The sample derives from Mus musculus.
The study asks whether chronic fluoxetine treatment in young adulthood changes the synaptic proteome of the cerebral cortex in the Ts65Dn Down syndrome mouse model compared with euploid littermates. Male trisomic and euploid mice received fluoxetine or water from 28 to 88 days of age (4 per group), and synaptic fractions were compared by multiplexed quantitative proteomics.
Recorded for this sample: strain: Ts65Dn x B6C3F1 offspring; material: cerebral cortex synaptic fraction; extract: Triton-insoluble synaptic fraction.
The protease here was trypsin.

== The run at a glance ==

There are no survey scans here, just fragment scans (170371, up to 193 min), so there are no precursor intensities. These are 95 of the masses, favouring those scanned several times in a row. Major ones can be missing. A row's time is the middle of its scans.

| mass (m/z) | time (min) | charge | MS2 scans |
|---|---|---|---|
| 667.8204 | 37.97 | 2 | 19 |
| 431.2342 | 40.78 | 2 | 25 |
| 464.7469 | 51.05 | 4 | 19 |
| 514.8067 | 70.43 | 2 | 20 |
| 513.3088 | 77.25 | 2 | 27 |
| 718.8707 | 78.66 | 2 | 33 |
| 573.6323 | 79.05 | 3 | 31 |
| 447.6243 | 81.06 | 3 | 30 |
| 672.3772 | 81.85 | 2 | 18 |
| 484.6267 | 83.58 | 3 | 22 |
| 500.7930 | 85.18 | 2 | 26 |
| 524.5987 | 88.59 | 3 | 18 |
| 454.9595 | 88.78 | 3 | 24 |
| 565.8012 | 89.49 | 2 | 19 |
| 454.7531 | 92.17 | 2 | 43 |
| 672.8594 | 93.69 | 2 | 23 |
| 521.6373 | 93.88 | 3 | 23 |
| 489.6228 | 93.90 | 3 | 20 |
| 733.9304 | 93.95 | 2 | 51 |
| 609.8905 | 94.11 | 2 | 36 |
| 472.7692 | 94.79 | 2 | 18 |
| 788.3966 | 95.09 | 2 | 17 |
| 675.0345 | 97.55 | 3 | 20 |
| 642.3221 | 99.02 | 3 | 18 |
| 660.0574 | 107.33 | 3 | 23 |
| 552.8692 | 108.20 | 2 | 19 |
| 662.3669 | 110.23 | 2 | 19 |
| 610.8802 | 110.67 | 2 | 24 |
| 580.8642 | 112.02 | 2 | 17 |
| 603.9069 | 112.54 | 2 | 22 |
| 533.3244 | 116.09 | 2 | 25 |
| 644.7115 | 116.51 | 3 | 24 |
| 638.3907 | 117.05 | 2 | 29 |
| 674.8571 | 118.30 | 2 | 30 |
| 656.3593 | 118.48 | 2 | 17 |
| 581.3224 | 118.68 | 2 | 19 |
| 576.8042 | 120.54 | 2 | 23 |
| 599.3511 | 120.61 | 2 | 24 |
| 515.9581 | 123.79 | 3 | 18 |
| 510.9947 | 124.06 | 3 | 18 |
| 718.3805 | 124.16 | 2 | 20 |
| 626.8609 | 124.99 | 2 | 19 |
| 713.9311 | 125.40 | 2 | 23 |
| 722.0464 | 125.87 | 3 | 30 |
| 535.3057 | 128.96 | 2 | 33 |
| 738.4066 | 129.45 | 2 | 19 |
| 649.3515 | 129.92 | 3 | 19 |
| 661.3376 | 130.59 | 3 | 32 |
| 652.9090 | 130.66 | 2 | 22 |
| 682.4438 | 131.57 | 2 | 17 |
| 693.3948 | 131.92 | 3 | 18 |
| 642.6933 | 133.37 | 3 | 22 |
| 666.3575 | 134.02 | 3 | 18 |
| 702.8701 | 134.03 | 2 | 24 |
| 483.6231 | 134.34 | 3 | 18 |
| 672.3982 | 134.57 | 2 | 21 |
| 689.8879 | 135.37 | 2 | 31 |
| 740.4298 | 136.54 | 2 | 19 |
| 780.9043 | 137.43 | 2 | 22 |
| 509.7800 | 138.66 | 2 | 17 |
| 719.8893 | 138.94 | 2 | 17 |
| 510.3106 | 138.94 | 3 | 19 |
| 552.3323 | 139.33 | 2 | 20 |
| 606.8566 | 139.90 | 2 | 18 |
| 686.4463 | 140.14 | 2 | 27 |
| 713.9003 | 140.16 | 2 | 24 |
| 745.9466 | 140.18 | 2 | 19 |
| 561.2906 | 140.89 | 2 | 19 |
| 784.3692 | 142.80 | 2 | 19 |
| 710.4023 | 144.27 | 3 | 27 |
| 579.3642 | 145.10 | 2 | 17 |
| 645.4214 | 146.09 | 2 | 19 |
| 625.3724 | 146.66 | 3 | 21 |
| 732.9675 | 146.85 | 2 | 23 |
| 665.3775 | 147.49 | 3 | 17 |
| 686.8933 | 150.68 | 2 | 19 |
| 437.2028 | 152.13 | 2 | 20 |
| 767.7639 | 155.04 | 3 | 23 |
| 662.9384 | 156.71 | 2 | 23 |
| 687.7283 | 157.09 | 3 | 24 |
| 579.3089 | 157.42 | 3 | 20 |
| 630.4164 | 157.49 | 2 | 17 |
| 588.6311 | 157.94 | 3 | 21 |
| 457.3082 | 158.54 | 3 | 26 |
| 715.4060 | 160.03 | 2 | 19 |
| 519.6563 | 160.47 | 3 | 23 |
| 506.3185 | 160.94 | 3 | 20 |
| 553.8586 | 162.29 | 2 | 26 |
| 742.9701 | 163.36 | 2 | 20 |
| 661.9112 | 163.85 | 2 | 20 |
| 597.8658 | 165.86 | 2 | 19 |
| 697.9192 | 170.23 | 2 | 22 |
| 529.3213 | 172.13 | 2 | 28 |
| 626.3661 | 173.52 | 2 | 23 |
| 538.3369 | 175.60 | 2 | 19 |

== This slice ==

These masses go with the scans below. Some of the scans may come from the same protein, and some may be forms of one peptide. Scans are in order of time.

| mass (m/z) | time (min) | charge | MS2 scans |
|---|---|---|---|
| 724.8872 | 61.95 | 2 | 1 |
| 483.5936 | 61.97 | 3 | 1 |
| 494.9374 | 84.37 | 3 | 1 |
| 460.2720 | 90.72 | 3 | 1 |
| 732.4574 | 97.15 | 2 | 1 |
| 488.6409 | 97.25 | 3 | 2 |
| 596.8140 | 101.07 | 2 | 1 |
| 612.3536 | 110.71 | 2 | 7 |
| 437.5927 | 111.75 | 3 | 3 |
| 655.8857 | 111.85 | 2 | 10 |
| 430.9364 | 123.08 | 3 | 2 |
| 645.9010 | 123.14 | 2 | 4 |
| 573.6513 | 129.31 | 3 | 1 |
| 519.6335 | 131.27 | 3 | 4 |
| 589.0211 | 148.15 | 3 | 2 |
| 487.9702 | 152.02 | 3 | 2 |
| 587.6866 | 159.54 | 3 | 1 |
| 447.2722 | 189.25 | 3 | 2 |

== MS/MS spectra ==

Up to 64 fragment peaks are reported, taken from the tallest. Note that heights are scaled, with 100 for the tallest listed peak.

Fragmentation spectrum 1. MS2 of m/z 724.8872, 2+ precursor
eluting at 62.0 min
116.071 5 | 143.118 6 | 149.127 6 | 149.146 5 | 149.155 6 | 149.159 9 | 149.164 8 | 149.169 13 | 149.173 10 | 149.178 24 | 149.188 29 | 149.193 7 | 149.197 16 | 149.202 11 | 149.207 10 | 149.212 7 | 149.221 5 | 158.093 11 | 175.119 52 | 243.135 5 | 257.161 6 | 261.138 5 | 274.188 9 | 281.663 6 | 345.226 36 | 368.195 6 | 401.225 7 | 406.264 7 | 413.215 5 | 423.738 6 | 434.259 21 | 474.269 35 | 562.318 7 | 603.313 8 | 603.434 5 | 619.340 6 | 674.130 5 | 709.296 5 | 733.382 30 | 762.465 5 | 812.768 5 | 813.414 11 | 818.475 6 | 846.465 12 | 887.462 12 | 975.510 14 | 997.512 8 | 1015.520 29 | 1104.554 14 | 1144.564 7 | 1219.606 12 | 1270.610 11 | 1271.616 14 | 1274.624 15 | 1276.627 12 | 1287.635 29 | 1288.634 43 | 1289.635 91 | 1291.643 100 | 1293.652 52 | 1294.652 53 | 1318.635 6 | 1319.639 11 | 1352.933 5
Peak assignments:
  175.119 y1
  274.188 y2
  345.226 y3
  474.269 y4
  603.313 y5
  887.462 y8
  1015.520 y9
  434.259 b1
  562.318 b2
  619.340 b3
  733.382 b4
  846.465 b5
  975.510 b6
  1104.554 b7
  158.093 y1-NH3
  257.161 y2-NH3
  813.414 y7-NH3
  997.512 y9-H2O
  406.264 a1
  818.475 a5
  413.215 QGNI internal
Candidate: [TMTpro]-EQGNIEEAVR, probability 0.99
From: UDP-N-acetylglucosamine--peptide N-acetylglucosaminyltransferase 110 kDa subunit (Ogt, Q8CGY8)

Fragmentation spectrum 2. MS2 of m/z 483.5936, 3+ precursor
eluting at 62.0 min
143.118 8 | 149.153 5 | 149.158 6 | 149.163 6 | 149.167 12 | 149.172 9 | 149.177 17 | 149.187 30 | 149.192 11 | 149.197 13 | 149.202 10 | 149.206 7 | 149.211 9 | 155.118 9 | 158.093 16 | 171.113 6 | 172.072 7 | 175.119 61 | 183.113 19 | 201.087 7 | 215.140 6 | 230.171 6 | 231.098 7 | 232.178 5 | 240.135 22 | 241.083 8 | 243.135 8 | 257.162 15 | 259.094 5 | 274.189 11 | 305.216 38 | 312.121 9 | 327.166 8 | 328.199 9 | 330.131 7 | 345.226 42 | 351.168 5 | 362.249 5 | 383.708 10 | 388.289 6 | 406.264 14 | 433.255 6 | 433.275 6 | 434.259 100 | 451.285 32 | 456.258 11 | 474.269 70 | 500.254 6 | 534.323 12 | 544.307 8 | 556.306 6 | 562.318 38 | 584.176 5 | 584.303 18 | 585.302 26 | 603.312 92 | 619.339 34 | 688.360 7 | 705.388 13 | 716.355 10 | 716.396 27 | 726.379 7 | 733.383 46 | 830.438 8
Same neutral mass as scan 1, at another charge and at about the same time. Recurring here: that scan's b2, b3, b4, y1, y2, y3, y4 and y5.
Peak assignments:
  175.119 y1
  274.189 y2
  345.226 y3
  474.269 y4
  603.312 y5
  716.396 y6
  830.438 y7
  434.259 b1
  562.318 b2
  619.339 b3
  733.383 b4
  158.093 y1-NH3
  257.162 y2-NH3
  328.199 y3-NH3
  456.258 y4-H2O
  585.302 y5-H2O
  544.307 b2-H2O
  716.355 b4-NH3
  406.264 a1
  534.323 a2
  705.388 a4
  143.118 AV-CO internal
  171.113 AV internal
  172.072 GN internal
  201.087 EA internal
  215.140 IE-CO internal
  231.098 EE-CO internal
  241.083 EE-H2O internal
  243.135 IE internal
  259.094 EE internal
  312.121 EEA-H2O internal
  330.131 EEA internal
  305.216 whole tag
Candidate: [TMTpro]-EQGNIEEAVR, probability 0.99
From: UDP-N-acetylglucosamine--peptide N-acetylglucosaminyltransferase 110 kDa subunit (Ogt, Q8CGY8)

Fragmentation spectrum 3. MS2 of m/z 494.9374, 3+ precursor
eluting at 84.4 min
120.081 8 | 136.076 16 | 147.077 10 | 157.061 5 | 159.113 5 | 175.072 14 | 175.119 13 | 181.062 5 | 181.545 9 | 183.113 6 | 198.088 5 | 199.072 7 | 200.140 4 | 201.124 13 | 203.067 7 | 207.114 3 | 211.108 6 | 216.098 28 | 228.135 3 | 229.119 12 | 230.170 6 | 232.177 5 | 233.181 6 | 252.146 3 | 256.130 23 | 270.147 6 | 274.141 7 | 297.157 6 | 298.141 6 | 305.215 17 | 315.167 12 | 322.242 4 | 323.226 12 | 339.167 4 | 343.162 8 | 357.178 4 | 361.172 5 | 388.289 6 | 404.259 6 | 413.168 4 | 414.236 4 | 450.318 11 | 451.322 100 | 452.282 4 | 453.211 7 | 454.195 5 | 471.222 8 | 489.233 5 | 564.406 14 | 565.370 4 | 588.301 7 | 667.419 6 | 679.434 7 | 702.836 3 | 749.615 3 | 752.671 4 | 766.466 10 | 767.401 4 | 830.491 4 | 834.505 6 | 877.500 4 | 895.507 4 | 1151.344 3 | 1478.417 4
Peak assignments:
  451.322 y1
  564.406 y2
  679.434 y3
  766.466 y4
  895.507 y5
  175.072 b2
  274.141 b3
  361.172 b4
  489.233 b5
  588.301 b6
  877.500 y5-H2O
  157.061 b2-H2O
  256.130 b3-H2O
  343.162 b4-H2O
  471.222 b5-H2O
  147.077 a2
  198.088 SQ-H2O internal
  200.140 QV-CO internal
  201.124 VE-CO internal
  203.067 SD internal
  211.108 VE-H2O internal
  216.098 SQ internal
  228.135 QV internal
  229.119 VE internal
  297.157 VSQ-H2O internal
  315.167 VSQ internal
  339.167 QVE-H2O internal
  357.178 QVE internal
  414.236 VSQV internal
  305.215 whole tag
Candidate: SSVSQVESDLK[TMTpro], probability 0.99
From: Cytoskeleton-associated protein 4 (Ckap4, Q8BMK4)

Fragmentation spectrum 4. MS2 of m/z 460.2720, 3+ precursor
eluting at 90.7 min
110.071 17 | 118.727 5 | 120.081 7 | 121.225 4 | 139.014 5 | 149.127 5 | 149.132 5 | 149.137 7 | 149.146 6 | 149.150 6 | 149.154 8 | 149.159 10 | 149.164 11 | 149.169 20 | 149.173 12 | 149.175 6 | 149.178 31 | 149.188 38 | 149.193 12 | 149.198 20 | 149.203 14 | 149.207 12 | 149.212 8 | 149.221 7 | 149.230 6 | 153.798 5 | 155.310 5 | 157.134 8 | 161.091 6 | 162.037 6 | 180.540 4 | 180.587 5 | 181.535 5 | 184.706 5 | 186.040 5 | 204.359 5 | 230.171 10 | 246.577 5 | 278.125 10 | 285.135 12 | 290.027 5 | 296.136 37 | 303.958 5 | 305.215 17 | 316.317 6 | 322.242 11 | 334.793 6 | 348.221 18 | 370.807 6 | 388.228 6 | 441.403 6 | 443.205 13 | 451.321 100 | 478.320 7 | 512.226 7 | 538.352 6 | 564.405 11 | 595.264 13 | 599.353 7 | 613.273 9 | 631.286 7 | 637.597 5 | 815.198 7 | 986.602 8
Peak assignments:
  451.321 y1
  564.405 y2
  296.136 b3
  443.205 b4
  631.286 b6
  278.125 b3-H2O
  512.226 b5-H2O
  613.273 b6-H2O
  110.071 imm(H)
  120.081 imm(F)
  305.215 whole tag
Candidate: SAHFSTLAIK[TMTpro], probability 0.99
From: UDP-N-acetylglucosamine--peptide N-acetylglucosaminyltransferase 110 kDa subunit (Ogt, Q8CGY8)

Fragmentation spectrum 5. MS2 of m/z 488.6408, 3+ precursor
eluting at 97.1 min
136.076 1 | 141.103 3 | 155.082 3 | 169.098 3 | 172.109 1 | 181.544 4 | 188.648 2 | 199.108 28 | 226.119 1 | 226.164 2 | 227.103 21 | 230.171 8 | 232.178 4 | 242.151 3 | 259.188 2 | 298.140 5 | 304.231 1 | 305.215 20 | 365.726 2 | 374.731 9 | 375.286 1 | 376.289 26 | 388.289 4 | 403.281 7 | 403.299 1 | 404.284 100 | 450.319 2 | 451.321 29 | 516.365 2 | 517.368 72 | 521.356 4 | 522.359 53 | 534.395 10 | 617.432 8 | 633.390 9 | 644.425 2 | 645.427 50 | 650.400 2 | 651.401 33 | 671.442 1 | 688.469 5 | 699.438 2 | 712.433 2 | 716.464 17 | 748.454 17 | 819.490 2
Peak assignments:
  451.321 y1
  226.164 y1++
  522.359 y2
  651.401 y3
  748.454 y4
  374.731 y4++
  819.490 y5
  404.284 b1
  517.368 b2
  645.427 b3
  716.464 b4
  633.390 y3-H2O
  365.726 y4-H2O++
  699.438 b4-NH3
  376.289 a1
  617.432 a3
  688.469 a4
  141.103 AP-CO internal
  169.098 AP internal
  199.108 PE-CO internal
  227.103 PE internal
  242.151 IQ internal
  298.140 APE internal
  305.215 whole tag
Candidate: [TMTpro]-VIQAPEAK[TMTpro], probability 0.99
From: Importin-5 (Ipo5, Q8BKC5)

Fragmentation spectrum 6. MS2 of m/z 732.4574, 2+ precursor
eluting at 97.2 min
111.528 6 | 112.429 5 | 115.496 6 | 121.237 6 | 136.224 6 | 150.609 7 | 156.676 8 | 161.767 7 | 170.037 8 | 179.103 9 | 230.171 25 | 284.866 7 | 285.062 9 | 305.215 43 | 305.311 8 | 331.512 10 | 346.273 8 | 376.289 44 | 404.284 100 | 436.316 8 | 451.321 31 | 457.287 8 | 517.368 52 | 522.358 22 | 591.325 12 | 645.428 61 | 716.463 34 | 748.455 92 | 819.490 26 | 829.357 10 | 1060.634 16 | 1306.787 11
The same neutral mass as scan 5, at another charge and at about the same time. The peaks in common include that scan's b1, b2, b3, b4, y1, y2, y4 and y5.
Peak assignments:
  451.321 y1
  522.358 y2
  748.455 y4
  819.490 y5
  1060.634 y7
  404.284 b1
  517.368 b2
  645.428 b3
  716.463 b4
  376.289 a1
  305.215 whole tag
Candidate: [TMTpro]-VIQAPEAK[TMTpro], probability 0.99
From: Importin-5 (Ipo5, Q8BKC5)

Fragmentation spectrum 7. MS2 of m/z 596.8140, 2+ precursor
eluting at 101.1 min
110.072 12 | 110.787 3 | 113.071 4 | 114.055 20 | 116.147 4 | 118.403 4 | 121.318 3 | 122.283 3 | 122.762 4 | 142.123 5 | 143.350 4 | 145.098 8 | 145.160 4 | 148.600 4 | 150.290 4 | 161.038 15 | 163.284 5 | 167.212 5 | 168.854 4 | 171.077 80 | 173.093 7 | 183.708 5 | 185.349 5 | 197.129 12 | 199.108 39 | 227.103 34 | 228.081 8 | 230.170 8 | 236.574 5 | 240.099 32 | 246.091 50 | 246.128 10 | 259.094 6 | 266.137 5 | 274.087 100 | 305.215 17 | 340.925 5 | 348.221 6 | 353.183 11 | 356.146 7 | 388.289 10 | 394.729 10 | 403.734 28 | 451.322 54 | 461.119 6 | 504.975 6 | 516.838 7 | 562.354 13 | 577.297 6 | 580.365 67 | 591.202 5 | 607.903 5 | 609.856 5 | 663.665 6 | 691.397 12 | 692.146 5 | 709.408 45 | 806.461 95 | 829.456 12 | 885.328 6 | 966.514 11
Peak assignments:
  451.322 y1
  580.365 y2
  709.408 y3
  806.461 y4
  403.734 y4++
  114.055 b1
  171.077 b2
  274.087 b3
  562.354 y2-H2O
  691.397 y3-H2O
  394.729 y4-H2O++
  246.091 a3
  161.038 GC internal
  199.108 PE-CO internal
  227.103 PE internal
  259.094 EE internal
  356.146 PEE internal
  305.215 whole tag
Candidate: [Acetyl]-AGCIPEEK[TMTpro], probability 0.99
From: Protein phosphatase 1E (Ppm1e, Q80TL0)

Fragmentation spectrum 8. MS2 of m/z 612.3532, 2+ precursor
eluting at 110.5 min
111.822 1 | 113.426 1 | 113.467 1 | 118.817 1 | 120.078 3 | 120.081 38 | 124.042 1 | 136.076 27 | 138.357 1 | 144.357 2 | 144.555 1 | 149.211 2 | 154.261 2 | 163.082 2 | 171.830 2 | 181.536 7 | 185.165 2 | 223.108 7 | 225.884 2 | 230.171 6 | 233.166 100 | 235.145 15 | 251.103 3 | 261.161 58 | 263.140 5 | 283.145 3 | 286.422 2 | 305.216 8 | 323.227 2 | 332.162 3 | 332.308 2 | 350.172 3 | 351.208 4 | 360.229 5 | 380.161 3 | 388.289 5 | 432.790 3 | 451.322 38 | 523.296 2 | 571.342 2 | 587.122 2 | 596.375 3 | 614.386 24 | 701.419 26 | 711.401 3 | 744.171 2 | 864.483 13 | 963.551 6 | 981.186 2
Peak assignments:
  451.322 y1
  614.386 y2
  701.419 y3
  864.483 y4
  963.551 y5
  261.161 b2
  360.229 b3
  523.296 b4
  596.375 y2-H2O
  233.166 a2
  223.108 YS-CO internal
  235.145 VY-CO internal
  251.103 YS internal
  263.140 VY internal
  332.162 VYS-H2O internal
  350.172 VYS internal
  120.081 imm(F)
  136.076 imm(Y)
  305.216 whole tag
Candidate: FIVYSYK[TMTpro], probability 0.98
From: Glia maturation factor beta (Gmfb, Q9CQI3)

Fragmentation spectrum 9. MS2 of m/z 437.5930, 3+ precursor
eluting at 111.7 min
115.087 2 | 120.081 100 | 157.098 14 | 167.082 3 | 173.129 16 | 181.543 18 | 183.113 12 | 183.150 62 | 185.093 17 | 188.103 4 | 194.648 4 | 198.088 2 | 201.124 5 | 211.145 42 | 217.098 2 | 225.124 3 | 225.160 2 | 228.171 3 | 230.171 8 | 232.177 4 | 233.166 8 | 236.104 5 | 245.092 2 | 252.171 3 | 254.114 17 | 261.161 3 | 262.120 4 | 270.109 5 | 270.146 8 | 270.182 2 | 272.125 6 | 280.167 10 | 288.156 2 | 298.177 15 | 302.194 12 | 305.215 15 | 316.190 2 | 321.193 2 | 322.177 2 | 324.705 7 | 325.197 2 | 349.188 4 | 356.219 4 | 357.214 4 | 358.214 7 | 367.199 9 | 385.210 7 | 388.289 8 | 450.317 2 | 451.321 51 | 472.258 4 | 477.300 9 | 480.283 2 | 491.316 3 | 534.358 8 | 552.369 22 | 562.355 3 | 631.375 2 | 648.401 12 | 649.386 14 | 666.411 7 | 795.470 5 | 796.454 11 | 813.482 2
Peak assignments:
  451.321 y1
  552.369 y2
  666.411 y3
  813.482 y4
  201.124 b2
  288.156 b3
  385.210 b4
  534.358 y2-H2O
  648.401 y3-H2O
  649.386 y3-NH3
  324.705 y3-H2O++
  325.197 y3-NH3++
  795.470 y4-H2O
  796.454 y4-NH3
  183.113 b2-H2O
  270.146 b3-H2O
  367.199 b4-H2O
  480.283 b5-H2O
  173.129 a2
  357.214 a4
  157.098 SP-CO internal
  167.082 SP-H2O internal
  183.150 PL-CO internal
  185.093 SP internal
  211.145 PL internal
  233.166 LF-CO internal
  254.114 SSP-H2O internal
  261.161 LF internal
  262.120 FN internal
  272.125 SSP internal
  280.167 SPL-H2O internal
  298.177 SPL internal
  358.214 PLF internal
  472.258 PLFN internal
  120.081 imm(F)
  305.215 whole tag
Candidate: ISSPLFNTK[TMTpro], probability 0.99
From: UDP-N-acetylglucosamine--peptide N-acetylglucosaminyltransferase 110 kDa subunit (Ogt, Q8CGY8)

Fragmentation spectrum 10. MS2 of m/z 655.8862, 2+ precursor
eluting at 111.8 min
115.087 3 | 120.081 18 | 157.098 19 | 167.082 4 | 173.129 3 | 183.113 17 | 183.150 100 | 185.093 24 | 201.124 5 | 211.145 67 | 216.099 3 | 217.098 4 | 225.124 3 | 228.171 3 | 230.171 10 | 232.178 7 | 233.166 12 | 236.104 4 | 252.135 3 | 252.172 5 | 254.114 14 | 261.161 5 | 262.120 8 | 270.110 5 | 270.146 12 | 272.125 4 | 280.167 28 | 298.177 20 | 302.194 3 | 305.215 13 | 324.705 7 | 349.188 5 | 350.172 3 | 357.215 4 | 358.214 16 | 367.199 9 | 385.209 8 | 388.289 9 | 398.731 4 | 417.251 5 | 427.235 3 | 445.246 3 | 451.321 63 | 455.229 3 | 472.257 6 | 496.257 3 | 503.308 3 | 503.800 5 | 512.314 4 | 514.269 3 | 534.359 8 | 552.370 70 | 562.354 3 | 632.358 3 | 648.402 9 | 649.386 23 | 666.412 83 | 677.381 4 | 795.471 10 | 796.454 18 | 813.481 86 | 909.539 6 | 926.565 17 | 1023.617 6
Same neutral mass as scan 9, in a different charge state and at about the same time. The peaks in common include scan 9's b2, b4, y1, y2, y3 and y4.
Peak assignments:
  451.321 y1
  552.370 y2
  666.412 y3
  813.481 y4
  926.565 y5
  1023.617 y6
  512.314 y6++
  201.124 b2
  385.209 b4
  534.359 y2-H2O
  648.402 y3-H2O
  649.386 y3-NH3
  795.471 y4-H2O
  796.454 y4-NH3
  398.731 y4-NH3++
  909.539 y5-NH3
  503.308 y6-H2O++
  503.800 y6-NH3++
  183.113 b2-H2O
  270.146 b3-H2O
  367.199 b4-H2O
  173.129 a2
  357.215 a4
  157.098 SP-CO internal
  167.082 SP-H2O internal
  183.150 PL-CO internal
  185.093 SP internal
  211.145 PL internal
  216.099 NT internal
  233.166 LF-CO internal
  254.114 SSP-H2O internal
  261.161 LF internal
  262.120 FN internal
  272.125 SSP internal
  280.167 SPL-H2O internal
  298.177 SPL internal
  358.214 PLF internal
  445.246 SPLF internal
  472.257 PLFN internal
  120.081 imm(F)
  305.215 whole tag
Candidate: ISSPLFNTK[TMTpro], probability 0.99
From: UDP-N-acetylglucosamine--peptide N-acetylglucosaminyltransferase 110 kDa subunit (Ogt, Q8CGY8)

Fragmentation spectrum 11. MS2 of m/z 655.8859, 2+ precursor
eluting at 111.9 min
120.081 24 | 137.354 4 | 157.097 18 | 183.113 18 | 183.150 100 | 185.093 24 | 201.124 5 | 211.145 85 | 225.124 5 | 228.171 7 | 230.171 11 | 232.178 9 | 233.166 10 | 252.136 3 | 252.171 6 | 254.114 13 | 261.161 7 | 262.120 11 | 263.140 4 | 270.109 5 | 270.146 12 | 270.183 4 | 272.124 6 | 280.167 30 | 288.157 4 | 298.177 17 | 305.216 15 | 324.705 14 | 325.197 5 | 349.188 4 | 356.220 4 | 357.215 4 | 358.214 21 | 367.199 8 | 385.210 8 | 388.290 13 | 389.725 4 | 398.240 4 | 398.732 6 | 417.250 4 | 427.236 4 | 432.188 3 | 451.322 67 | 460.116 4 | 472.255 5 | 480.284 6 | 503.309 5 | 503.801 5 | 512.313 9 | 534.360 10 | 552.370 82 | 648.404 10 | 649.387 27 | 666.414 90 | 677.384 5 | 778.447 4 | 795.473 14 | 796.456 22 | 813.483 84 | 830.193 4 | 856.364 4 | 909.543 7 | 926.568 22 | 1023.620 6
Same neutral mass as scan 9, at another charge and at about the same time. The peaks in common include that scan's b2, b3, b4, y1, y2, y3 and y4.
Peak assignments:
  451.322 y1
  552.370 y2
  666.414 y3
  813.483 y4
  926.568 y5
  1023.620 y6
  512.313 y6++
  201.124 b2
  288.157 b3
  385.210 b4
  534.360 y2-H2O
  648.404 y3-H2O
  649.387 y3-NH3
  795.473 y4-H2O
  796.456 y4-NH3
  398.240 y4-H2O++
  398.732 y4-NH3++
  909.543 y5-NH3
  503.309 y6-H2O++
  503.801 y6-NH3++
  183.113 b2-H2O
  270.146 b3-H2O
  367.199 b4-H2O
  480.284 b5-H2O
  357.215 a4
  157.097 SP-CO internal
  183.150 PL-CO internal
  185.093 SP internal
  211.145 PL internal
  233.166 LF-CO internal
  254.114 SSP-H2O internal
  261.161 LF internal
  262.120 FN internal
  272.124 SSP internal
  280.167 SPL-H2O internal
  298.177 SPL internal
  358.214 PLF internal
  472.255 PLFN internal
  120.081 imm(F)
  305.216 whole tag
Candidate: ISSPLFNTK[TMTpro], probability 0.99
From: UDP-N-acetylglucosamine--peptide N-acetylglucosaminyltransferase 110 kDa subunit (Ogt, Q8CGY8)

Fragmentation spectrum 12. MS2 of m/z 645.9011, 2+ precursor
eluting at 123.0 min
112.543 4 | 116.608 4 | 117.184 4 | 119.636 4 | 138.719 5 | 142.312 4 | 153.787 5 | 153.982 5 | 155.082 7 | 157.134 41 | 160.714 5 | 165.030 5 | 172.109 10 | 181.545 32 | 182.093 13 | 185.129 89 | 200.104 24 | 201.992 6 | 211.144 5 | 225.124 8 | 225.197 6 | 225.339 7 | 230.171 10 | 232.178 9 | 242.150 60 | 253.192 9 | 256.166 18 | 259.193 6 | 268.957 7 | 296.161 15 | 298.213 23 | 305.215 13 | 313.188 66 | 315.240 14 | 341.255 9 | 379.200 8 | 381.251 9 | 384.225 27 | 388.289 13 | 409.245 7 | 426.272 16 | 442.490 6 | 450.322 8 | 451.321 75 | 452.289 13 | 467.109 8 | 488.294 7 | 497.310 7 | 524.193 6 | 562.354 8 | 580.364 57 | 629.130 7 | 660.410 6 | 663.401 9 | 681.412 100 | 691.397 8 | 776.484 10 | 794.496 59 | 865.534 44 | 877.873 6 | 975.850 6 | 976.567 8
Peak assignments:
  451.321 y1
  580.364 y2
  681.412 y3
  794.496 y4
  865.534 y5
  185.129 b2
  298.213 b3
  426.272 b4
  497.310 b5
  562.354 y2-H2O
  663.401 y3-H2O
  776.484 y4-H2O
  976.567 y6-NH3
  488.294 y6-H2O++
  409.245 b4-NH3
  157.134 a2
  172.109 QA-CO internal
  200.104 QA internal
  242.150 LQ internal
  313.188 ALQ internal
  384.225 ALQA internal
  305.215 whole tag
Candidate: LALQALTEK[TMTpro], probability 0.99
From: Cytoskeleton-associated protein 4 (Ckap4, Q8BMK4)

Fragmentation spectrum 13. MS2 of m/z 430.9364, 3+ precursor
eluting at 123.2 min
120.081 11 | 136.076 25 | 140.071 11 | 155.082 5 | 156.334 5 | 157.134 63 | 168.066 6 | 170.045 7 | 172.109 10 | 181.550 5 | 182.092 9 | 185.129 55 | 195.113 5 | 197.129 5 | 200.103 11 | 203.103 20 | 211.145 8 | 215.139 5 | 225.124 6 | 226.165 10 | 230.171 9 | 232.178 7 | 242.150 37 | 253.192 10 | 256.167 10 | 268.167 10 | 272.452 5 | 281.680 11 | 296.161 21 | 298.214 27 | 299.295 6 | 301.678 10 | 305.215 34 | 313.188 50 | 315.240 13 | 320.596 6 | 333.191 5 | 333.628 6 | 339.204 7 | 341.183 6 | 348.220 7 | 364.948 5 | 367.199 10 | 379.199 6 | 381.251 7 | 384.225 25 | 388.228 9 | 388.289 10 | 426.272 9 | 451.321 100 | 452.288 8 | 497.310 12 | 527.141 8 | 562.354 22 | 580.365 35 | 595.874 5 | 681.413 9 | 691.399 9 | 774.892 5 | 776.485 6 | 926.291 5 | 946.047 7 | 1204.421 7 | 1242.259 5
The same neutral mass as scan 12, in a different charge state and at about the same time. The peaks in common include scan 12's b2, b3, b4, b5, y1, y2 and y3.
Peak assignments:
  451.321 y1
  226.165 y1++
  580.365 y2
  681.413 y3
  185.129 b2
  298.214 b3
  426.272 b4
  497.310 b5
  562.354 y2-H2O
  281.680 y2-H2O++
  776.485 y4-H2O
  157.134 a2
  313.188 ALQ internal
  384.225 ALQA internal
  305.215 whole tag
Candidate: LALQALTEK[TMTpro], probability 0.99
From: Cytoskeleton-associated protein 4 (Ckap4, Q8BMK4)

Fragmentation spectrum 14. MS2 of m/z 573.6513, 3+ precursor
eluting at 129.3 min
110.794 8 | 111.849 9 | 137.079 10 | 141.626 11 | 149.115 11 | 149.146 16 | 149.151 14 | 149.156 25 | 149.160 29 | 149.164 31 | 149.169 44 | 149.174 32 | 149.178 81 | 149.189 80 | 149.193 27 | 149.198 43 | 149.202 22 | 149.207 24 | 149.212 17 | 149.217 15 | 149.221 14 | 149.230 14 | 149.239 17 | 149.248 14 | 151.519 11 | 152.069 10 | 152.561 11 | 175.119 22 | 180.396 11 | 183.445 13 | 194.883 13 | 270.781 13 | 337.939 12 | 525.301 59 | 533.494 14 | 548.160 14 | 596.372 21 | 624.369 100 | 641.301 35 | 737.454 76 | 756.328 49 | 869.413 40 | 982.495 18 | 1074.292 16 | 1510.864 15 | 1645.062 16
Peak assignments:
  175.119 y1
  641.301 y5
  756.328 y6
  869.413 y7
  982.495 y8
  525.301 b2
  624.369 b3
  737.454 b4
  596.372 a3
Candidate: [TMTpro]-YGVIILDEAHER, probability 0.99
From: ATP-dependent RNA helicase DHX15 (Dhx15, O35286)

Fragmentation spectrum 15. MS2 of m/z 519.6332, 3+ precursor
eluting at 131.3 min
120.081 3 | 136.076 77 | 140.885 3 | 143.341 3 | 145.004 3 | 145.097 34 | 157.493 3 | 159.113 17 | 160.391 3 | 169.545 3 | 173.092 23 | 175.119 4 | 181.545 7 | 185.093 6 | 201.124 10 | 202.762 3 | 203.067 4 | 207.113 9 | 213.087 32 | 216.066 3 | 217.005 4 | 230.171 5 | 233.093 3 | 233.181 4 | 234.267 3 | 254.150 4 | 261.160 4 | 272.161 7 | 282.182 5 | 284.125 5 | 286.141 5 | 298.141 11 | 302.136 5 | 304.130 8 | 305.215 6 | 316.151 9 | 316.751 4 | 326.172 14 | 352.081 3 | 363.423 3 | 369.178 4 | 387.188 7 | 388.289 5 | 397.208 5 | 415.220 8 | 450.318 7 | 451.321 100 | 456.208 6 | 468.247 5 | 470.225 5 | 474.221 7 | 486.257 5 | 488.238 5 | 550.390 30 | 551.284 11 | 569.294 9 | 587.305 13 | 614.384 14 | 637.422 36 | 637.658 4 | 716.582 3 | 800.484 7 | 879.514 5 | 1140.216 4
Peak assignments:
  451.321 y1
  550.390 y2
  637.422 y3
  800.484 y4
  173.092 b2
  272.161 b3
  387.188 b4
  474.221 b5
  587.305 b6
  254.150 b3-H2O
  369.178 b4-H2O
  456.208 b5-H2O
  569.294 b6-H2O
  145.097 a2
  201.124 SL internal
  203.067 DS internal
  284.125 VDS-H2O internal
  286.141 AVD internal
  298.141 DSL-H2O internal
  302.136 VDS internal
  316.151 DSL internal
  415.220 VDSL internal
  136.076 imm(Y)
  305.215 whole tag
Candidate: TAVDSLVAYSVK[TMTpro], probability 0.99
From: Cytoskeleton-associated protein 4 (Ckap4, Q8BMK4)

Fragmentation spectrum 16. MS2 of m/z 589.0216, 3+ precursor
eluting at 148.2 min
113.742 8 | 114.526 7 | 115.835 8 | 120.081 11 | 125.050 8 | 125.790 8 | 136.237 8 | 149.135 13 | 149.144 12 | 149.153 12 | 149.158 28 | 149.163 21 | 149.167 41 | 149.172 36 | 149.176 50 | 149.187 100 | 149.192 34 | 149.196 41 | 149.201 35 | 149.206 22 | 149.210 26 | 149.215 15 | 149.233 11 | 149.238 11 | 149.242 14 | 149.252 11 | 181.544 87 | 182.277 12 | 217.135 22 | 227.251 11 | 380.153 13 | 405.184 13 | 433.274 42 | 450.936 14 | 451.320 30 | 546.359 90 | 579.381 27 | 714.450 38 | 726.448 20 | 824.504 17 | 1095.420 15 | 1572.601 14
Peak assignments:
  451.320 y1
  579.381 y2
  726.448 y3
  433.274 b2
  546.359 b3
  714.450 b5
  120.081 imm(F)
Candidate: [TMTpro]-GALPAVEPFQK[TMTpro], probability 0.85
From: DNA-directed RNA polymerases I and III subunit RPAC2 (Polr1d, P97304)

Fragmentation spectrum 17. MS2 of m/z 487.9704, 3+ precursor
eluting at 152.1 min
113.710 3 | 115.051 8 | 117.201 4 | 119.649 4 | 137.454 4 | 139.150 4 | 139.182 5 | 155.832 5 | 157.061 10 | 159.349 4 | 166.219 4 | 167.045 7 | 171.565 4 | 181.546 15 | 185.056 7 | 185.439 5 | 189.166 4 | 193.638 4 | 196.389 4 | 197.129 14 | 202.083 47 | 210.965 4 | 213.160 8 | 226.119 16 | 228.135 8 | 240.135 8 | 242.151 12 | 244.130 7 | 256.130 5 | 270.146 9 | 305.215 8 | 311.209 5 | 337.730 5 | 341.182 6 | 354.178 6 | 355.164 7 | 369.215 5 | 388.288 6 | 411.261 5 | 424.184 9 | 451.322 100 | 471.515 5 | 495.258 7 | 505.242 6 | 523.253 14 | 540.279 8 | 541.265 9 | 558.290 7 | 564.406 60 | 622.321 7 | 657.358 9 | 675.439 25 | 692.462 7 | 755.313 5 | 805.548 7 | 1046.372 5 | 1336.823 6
Peak assignments:
  451.322 y1
  564.406 y2
  692.462 y3
  805.548 y4
  202.083 b2
  558.290 b6
  657.358 b7
  675.439 y3-NH3
  185.056 b2-NH3
  354.178 b4-H2O
  355.164 b4-NH3
  540.279 b6-H2O
  541.265 b6-NH3
  213.160 VL internal
  226.119 GSV-H2O internal
  228.135 NL internal
  242.151 LQ internal
  244.130 GSV internal
  305.215 whole tag
Candidate: SNLGSVVLQLK[TMTpro], probability 0.99
From: ATP-dependent RNA helicase DHX15 (Dhx15, O35286)

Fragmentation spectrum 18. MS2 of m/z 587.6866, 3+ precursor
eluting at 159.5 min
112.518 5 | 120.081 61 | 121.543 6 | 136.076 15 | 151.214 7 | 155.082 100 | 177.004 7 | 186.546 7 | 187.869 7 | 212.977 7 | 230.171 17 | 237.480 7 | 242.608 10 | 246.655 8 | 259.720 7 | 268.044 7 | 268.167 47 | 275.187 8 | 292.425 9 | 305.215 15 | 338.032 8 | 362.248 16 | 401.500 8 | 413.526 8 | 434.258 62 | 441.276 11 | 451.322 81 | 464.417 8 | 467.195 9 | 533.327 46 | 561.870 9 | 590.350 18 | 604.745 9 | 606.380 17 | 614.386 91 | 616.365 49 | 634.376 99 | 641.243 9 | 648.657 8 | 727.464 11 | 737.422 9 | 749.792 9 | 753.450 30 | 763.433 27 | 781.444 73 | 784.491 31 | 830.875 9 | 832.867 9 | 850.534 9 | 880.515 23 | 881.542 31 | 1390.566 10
Peak assignments:
  451.322 y1
  614.386 y2
  727.464 y3
  784.491 y4
  881.542 y5
  441.276 y5++
  434.258 b1
  533.327 b2
  634.376 b3
  781.444 b4
  880.515 b5
  616.365 b3-H2O
  763.433 b4-H2O
  606.380 a3
  753.450 a4
  155.082 PG internal
  268.167 PGL internal
  120.081 imm(F)
  136.076 imm(Y)
  305.215 whole tag
Candidate: [TMTpro]-EVTFVPGLYK[TMTpro], probability 0.99
From: DNA topoisomerase 2-beta (Top2b, Q64511) (or a close relative)

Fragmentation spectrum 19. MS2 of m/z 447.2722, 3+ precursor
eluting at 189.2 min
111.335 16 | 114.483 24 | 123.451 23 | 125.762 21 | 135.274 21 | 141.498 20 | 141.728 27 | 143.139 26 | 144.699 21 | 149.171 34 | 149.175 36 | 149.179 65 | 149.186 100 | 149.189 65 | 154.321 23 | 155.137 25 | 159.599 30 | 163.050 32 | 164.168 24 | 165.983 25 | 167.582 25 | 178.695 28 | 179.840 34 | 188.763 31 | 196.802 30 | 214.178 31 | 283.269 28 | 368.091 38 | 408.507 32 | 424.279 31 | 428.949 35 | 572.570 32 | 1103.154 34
Peak assignments: no assignments
Candidate: not identified

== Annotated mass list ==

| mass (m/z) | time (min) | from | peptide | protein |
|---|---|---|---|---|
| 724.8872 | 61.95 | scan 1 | [TMTpro]-EQGNIEEAVR | Ogt |
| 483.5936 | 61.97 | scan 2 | [TMTpro]-EQGNIEEAVR | Ogt |
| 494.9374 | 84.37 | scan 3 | SSVSQVESDLK[TMTpro] | Ckap4 |
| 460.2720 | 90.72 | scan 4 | SAHFSTLAIK[TMTpro] | Ogt |
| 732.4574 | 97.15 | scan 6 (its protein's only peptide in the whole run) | [TMTpro]-VIQAPEAK[TMTpro] | Ipo5 (rests on one peptide) |
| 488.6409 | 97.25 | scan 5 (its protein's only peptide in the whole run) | [TMTpro]-VIQAPEAK[TMTpro] | Ipo5 (rests on one peptide) |
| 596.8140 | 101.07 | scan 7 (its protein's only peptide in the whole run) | [Acetyl]-AGCIPEEK[TMTpro] | Ppm1e (rests on one peptide) |
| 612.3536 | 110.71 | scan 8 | FIVYSYK[TMTpro] | Gmfb |
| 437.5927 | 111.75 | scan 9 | ISSPLFNTK[TMTpro] | Ogt |
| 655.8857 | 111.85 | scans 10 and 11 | ISSPLFNTK[TMTpro] | Ogt |
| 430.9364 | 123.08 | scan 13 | LALQALTEK[TMTpro] | Ckap4 |
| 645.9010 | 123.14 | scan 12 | LALQALTEK[TMTpro] | Ckap4 |
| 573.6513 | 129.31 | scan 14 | [TMTpro]-YGVIILDEAHER | Dhx15 |
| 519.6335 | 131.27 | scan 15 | TAVDSLVAYSVK[TMTpro] | Ckap4 |
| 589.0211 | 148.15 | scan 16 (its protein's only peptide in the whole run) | [TMTpro]-GALPAVEPFQK[TMTpro] | Polr1d (rests on one peptide) |
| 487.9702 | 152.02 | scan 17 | SNLGSVVLQLK[TMTpro] | Dhx15 |
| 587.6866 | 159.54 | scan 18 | [TMTpro]-EVTFVPGLYK[TMTpro] | Top2b (or a close relative) |
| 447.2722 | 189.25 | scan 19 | not assigned | - |

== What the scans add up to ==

- Scans 1, 2, 4, 9, 10 and 11: 3 peptides of UDP-N-acetylglucosamine--peptide N-acetylglucosaminyltransferase 110 kDa subunit (Ogt, Q8CGY8). These scans cover residues 74-83, 339-348 and 1002-1010 of its 1046 residues.
- Scans 3, 12, 13 and 15: 3 peptides of Cytoskeleton-associated protein 4 (Ckap4, Q8BMK4). These scans cover residues 327-335, 514-524 and 528-539 of its 575 residues.
- Scans 14 and 17: 2 peptides of ATP-dependent RNA helicase DHX15 (Dhx15, O35286). These scans cover residues 254-265 and 505-515 of its 795 residues.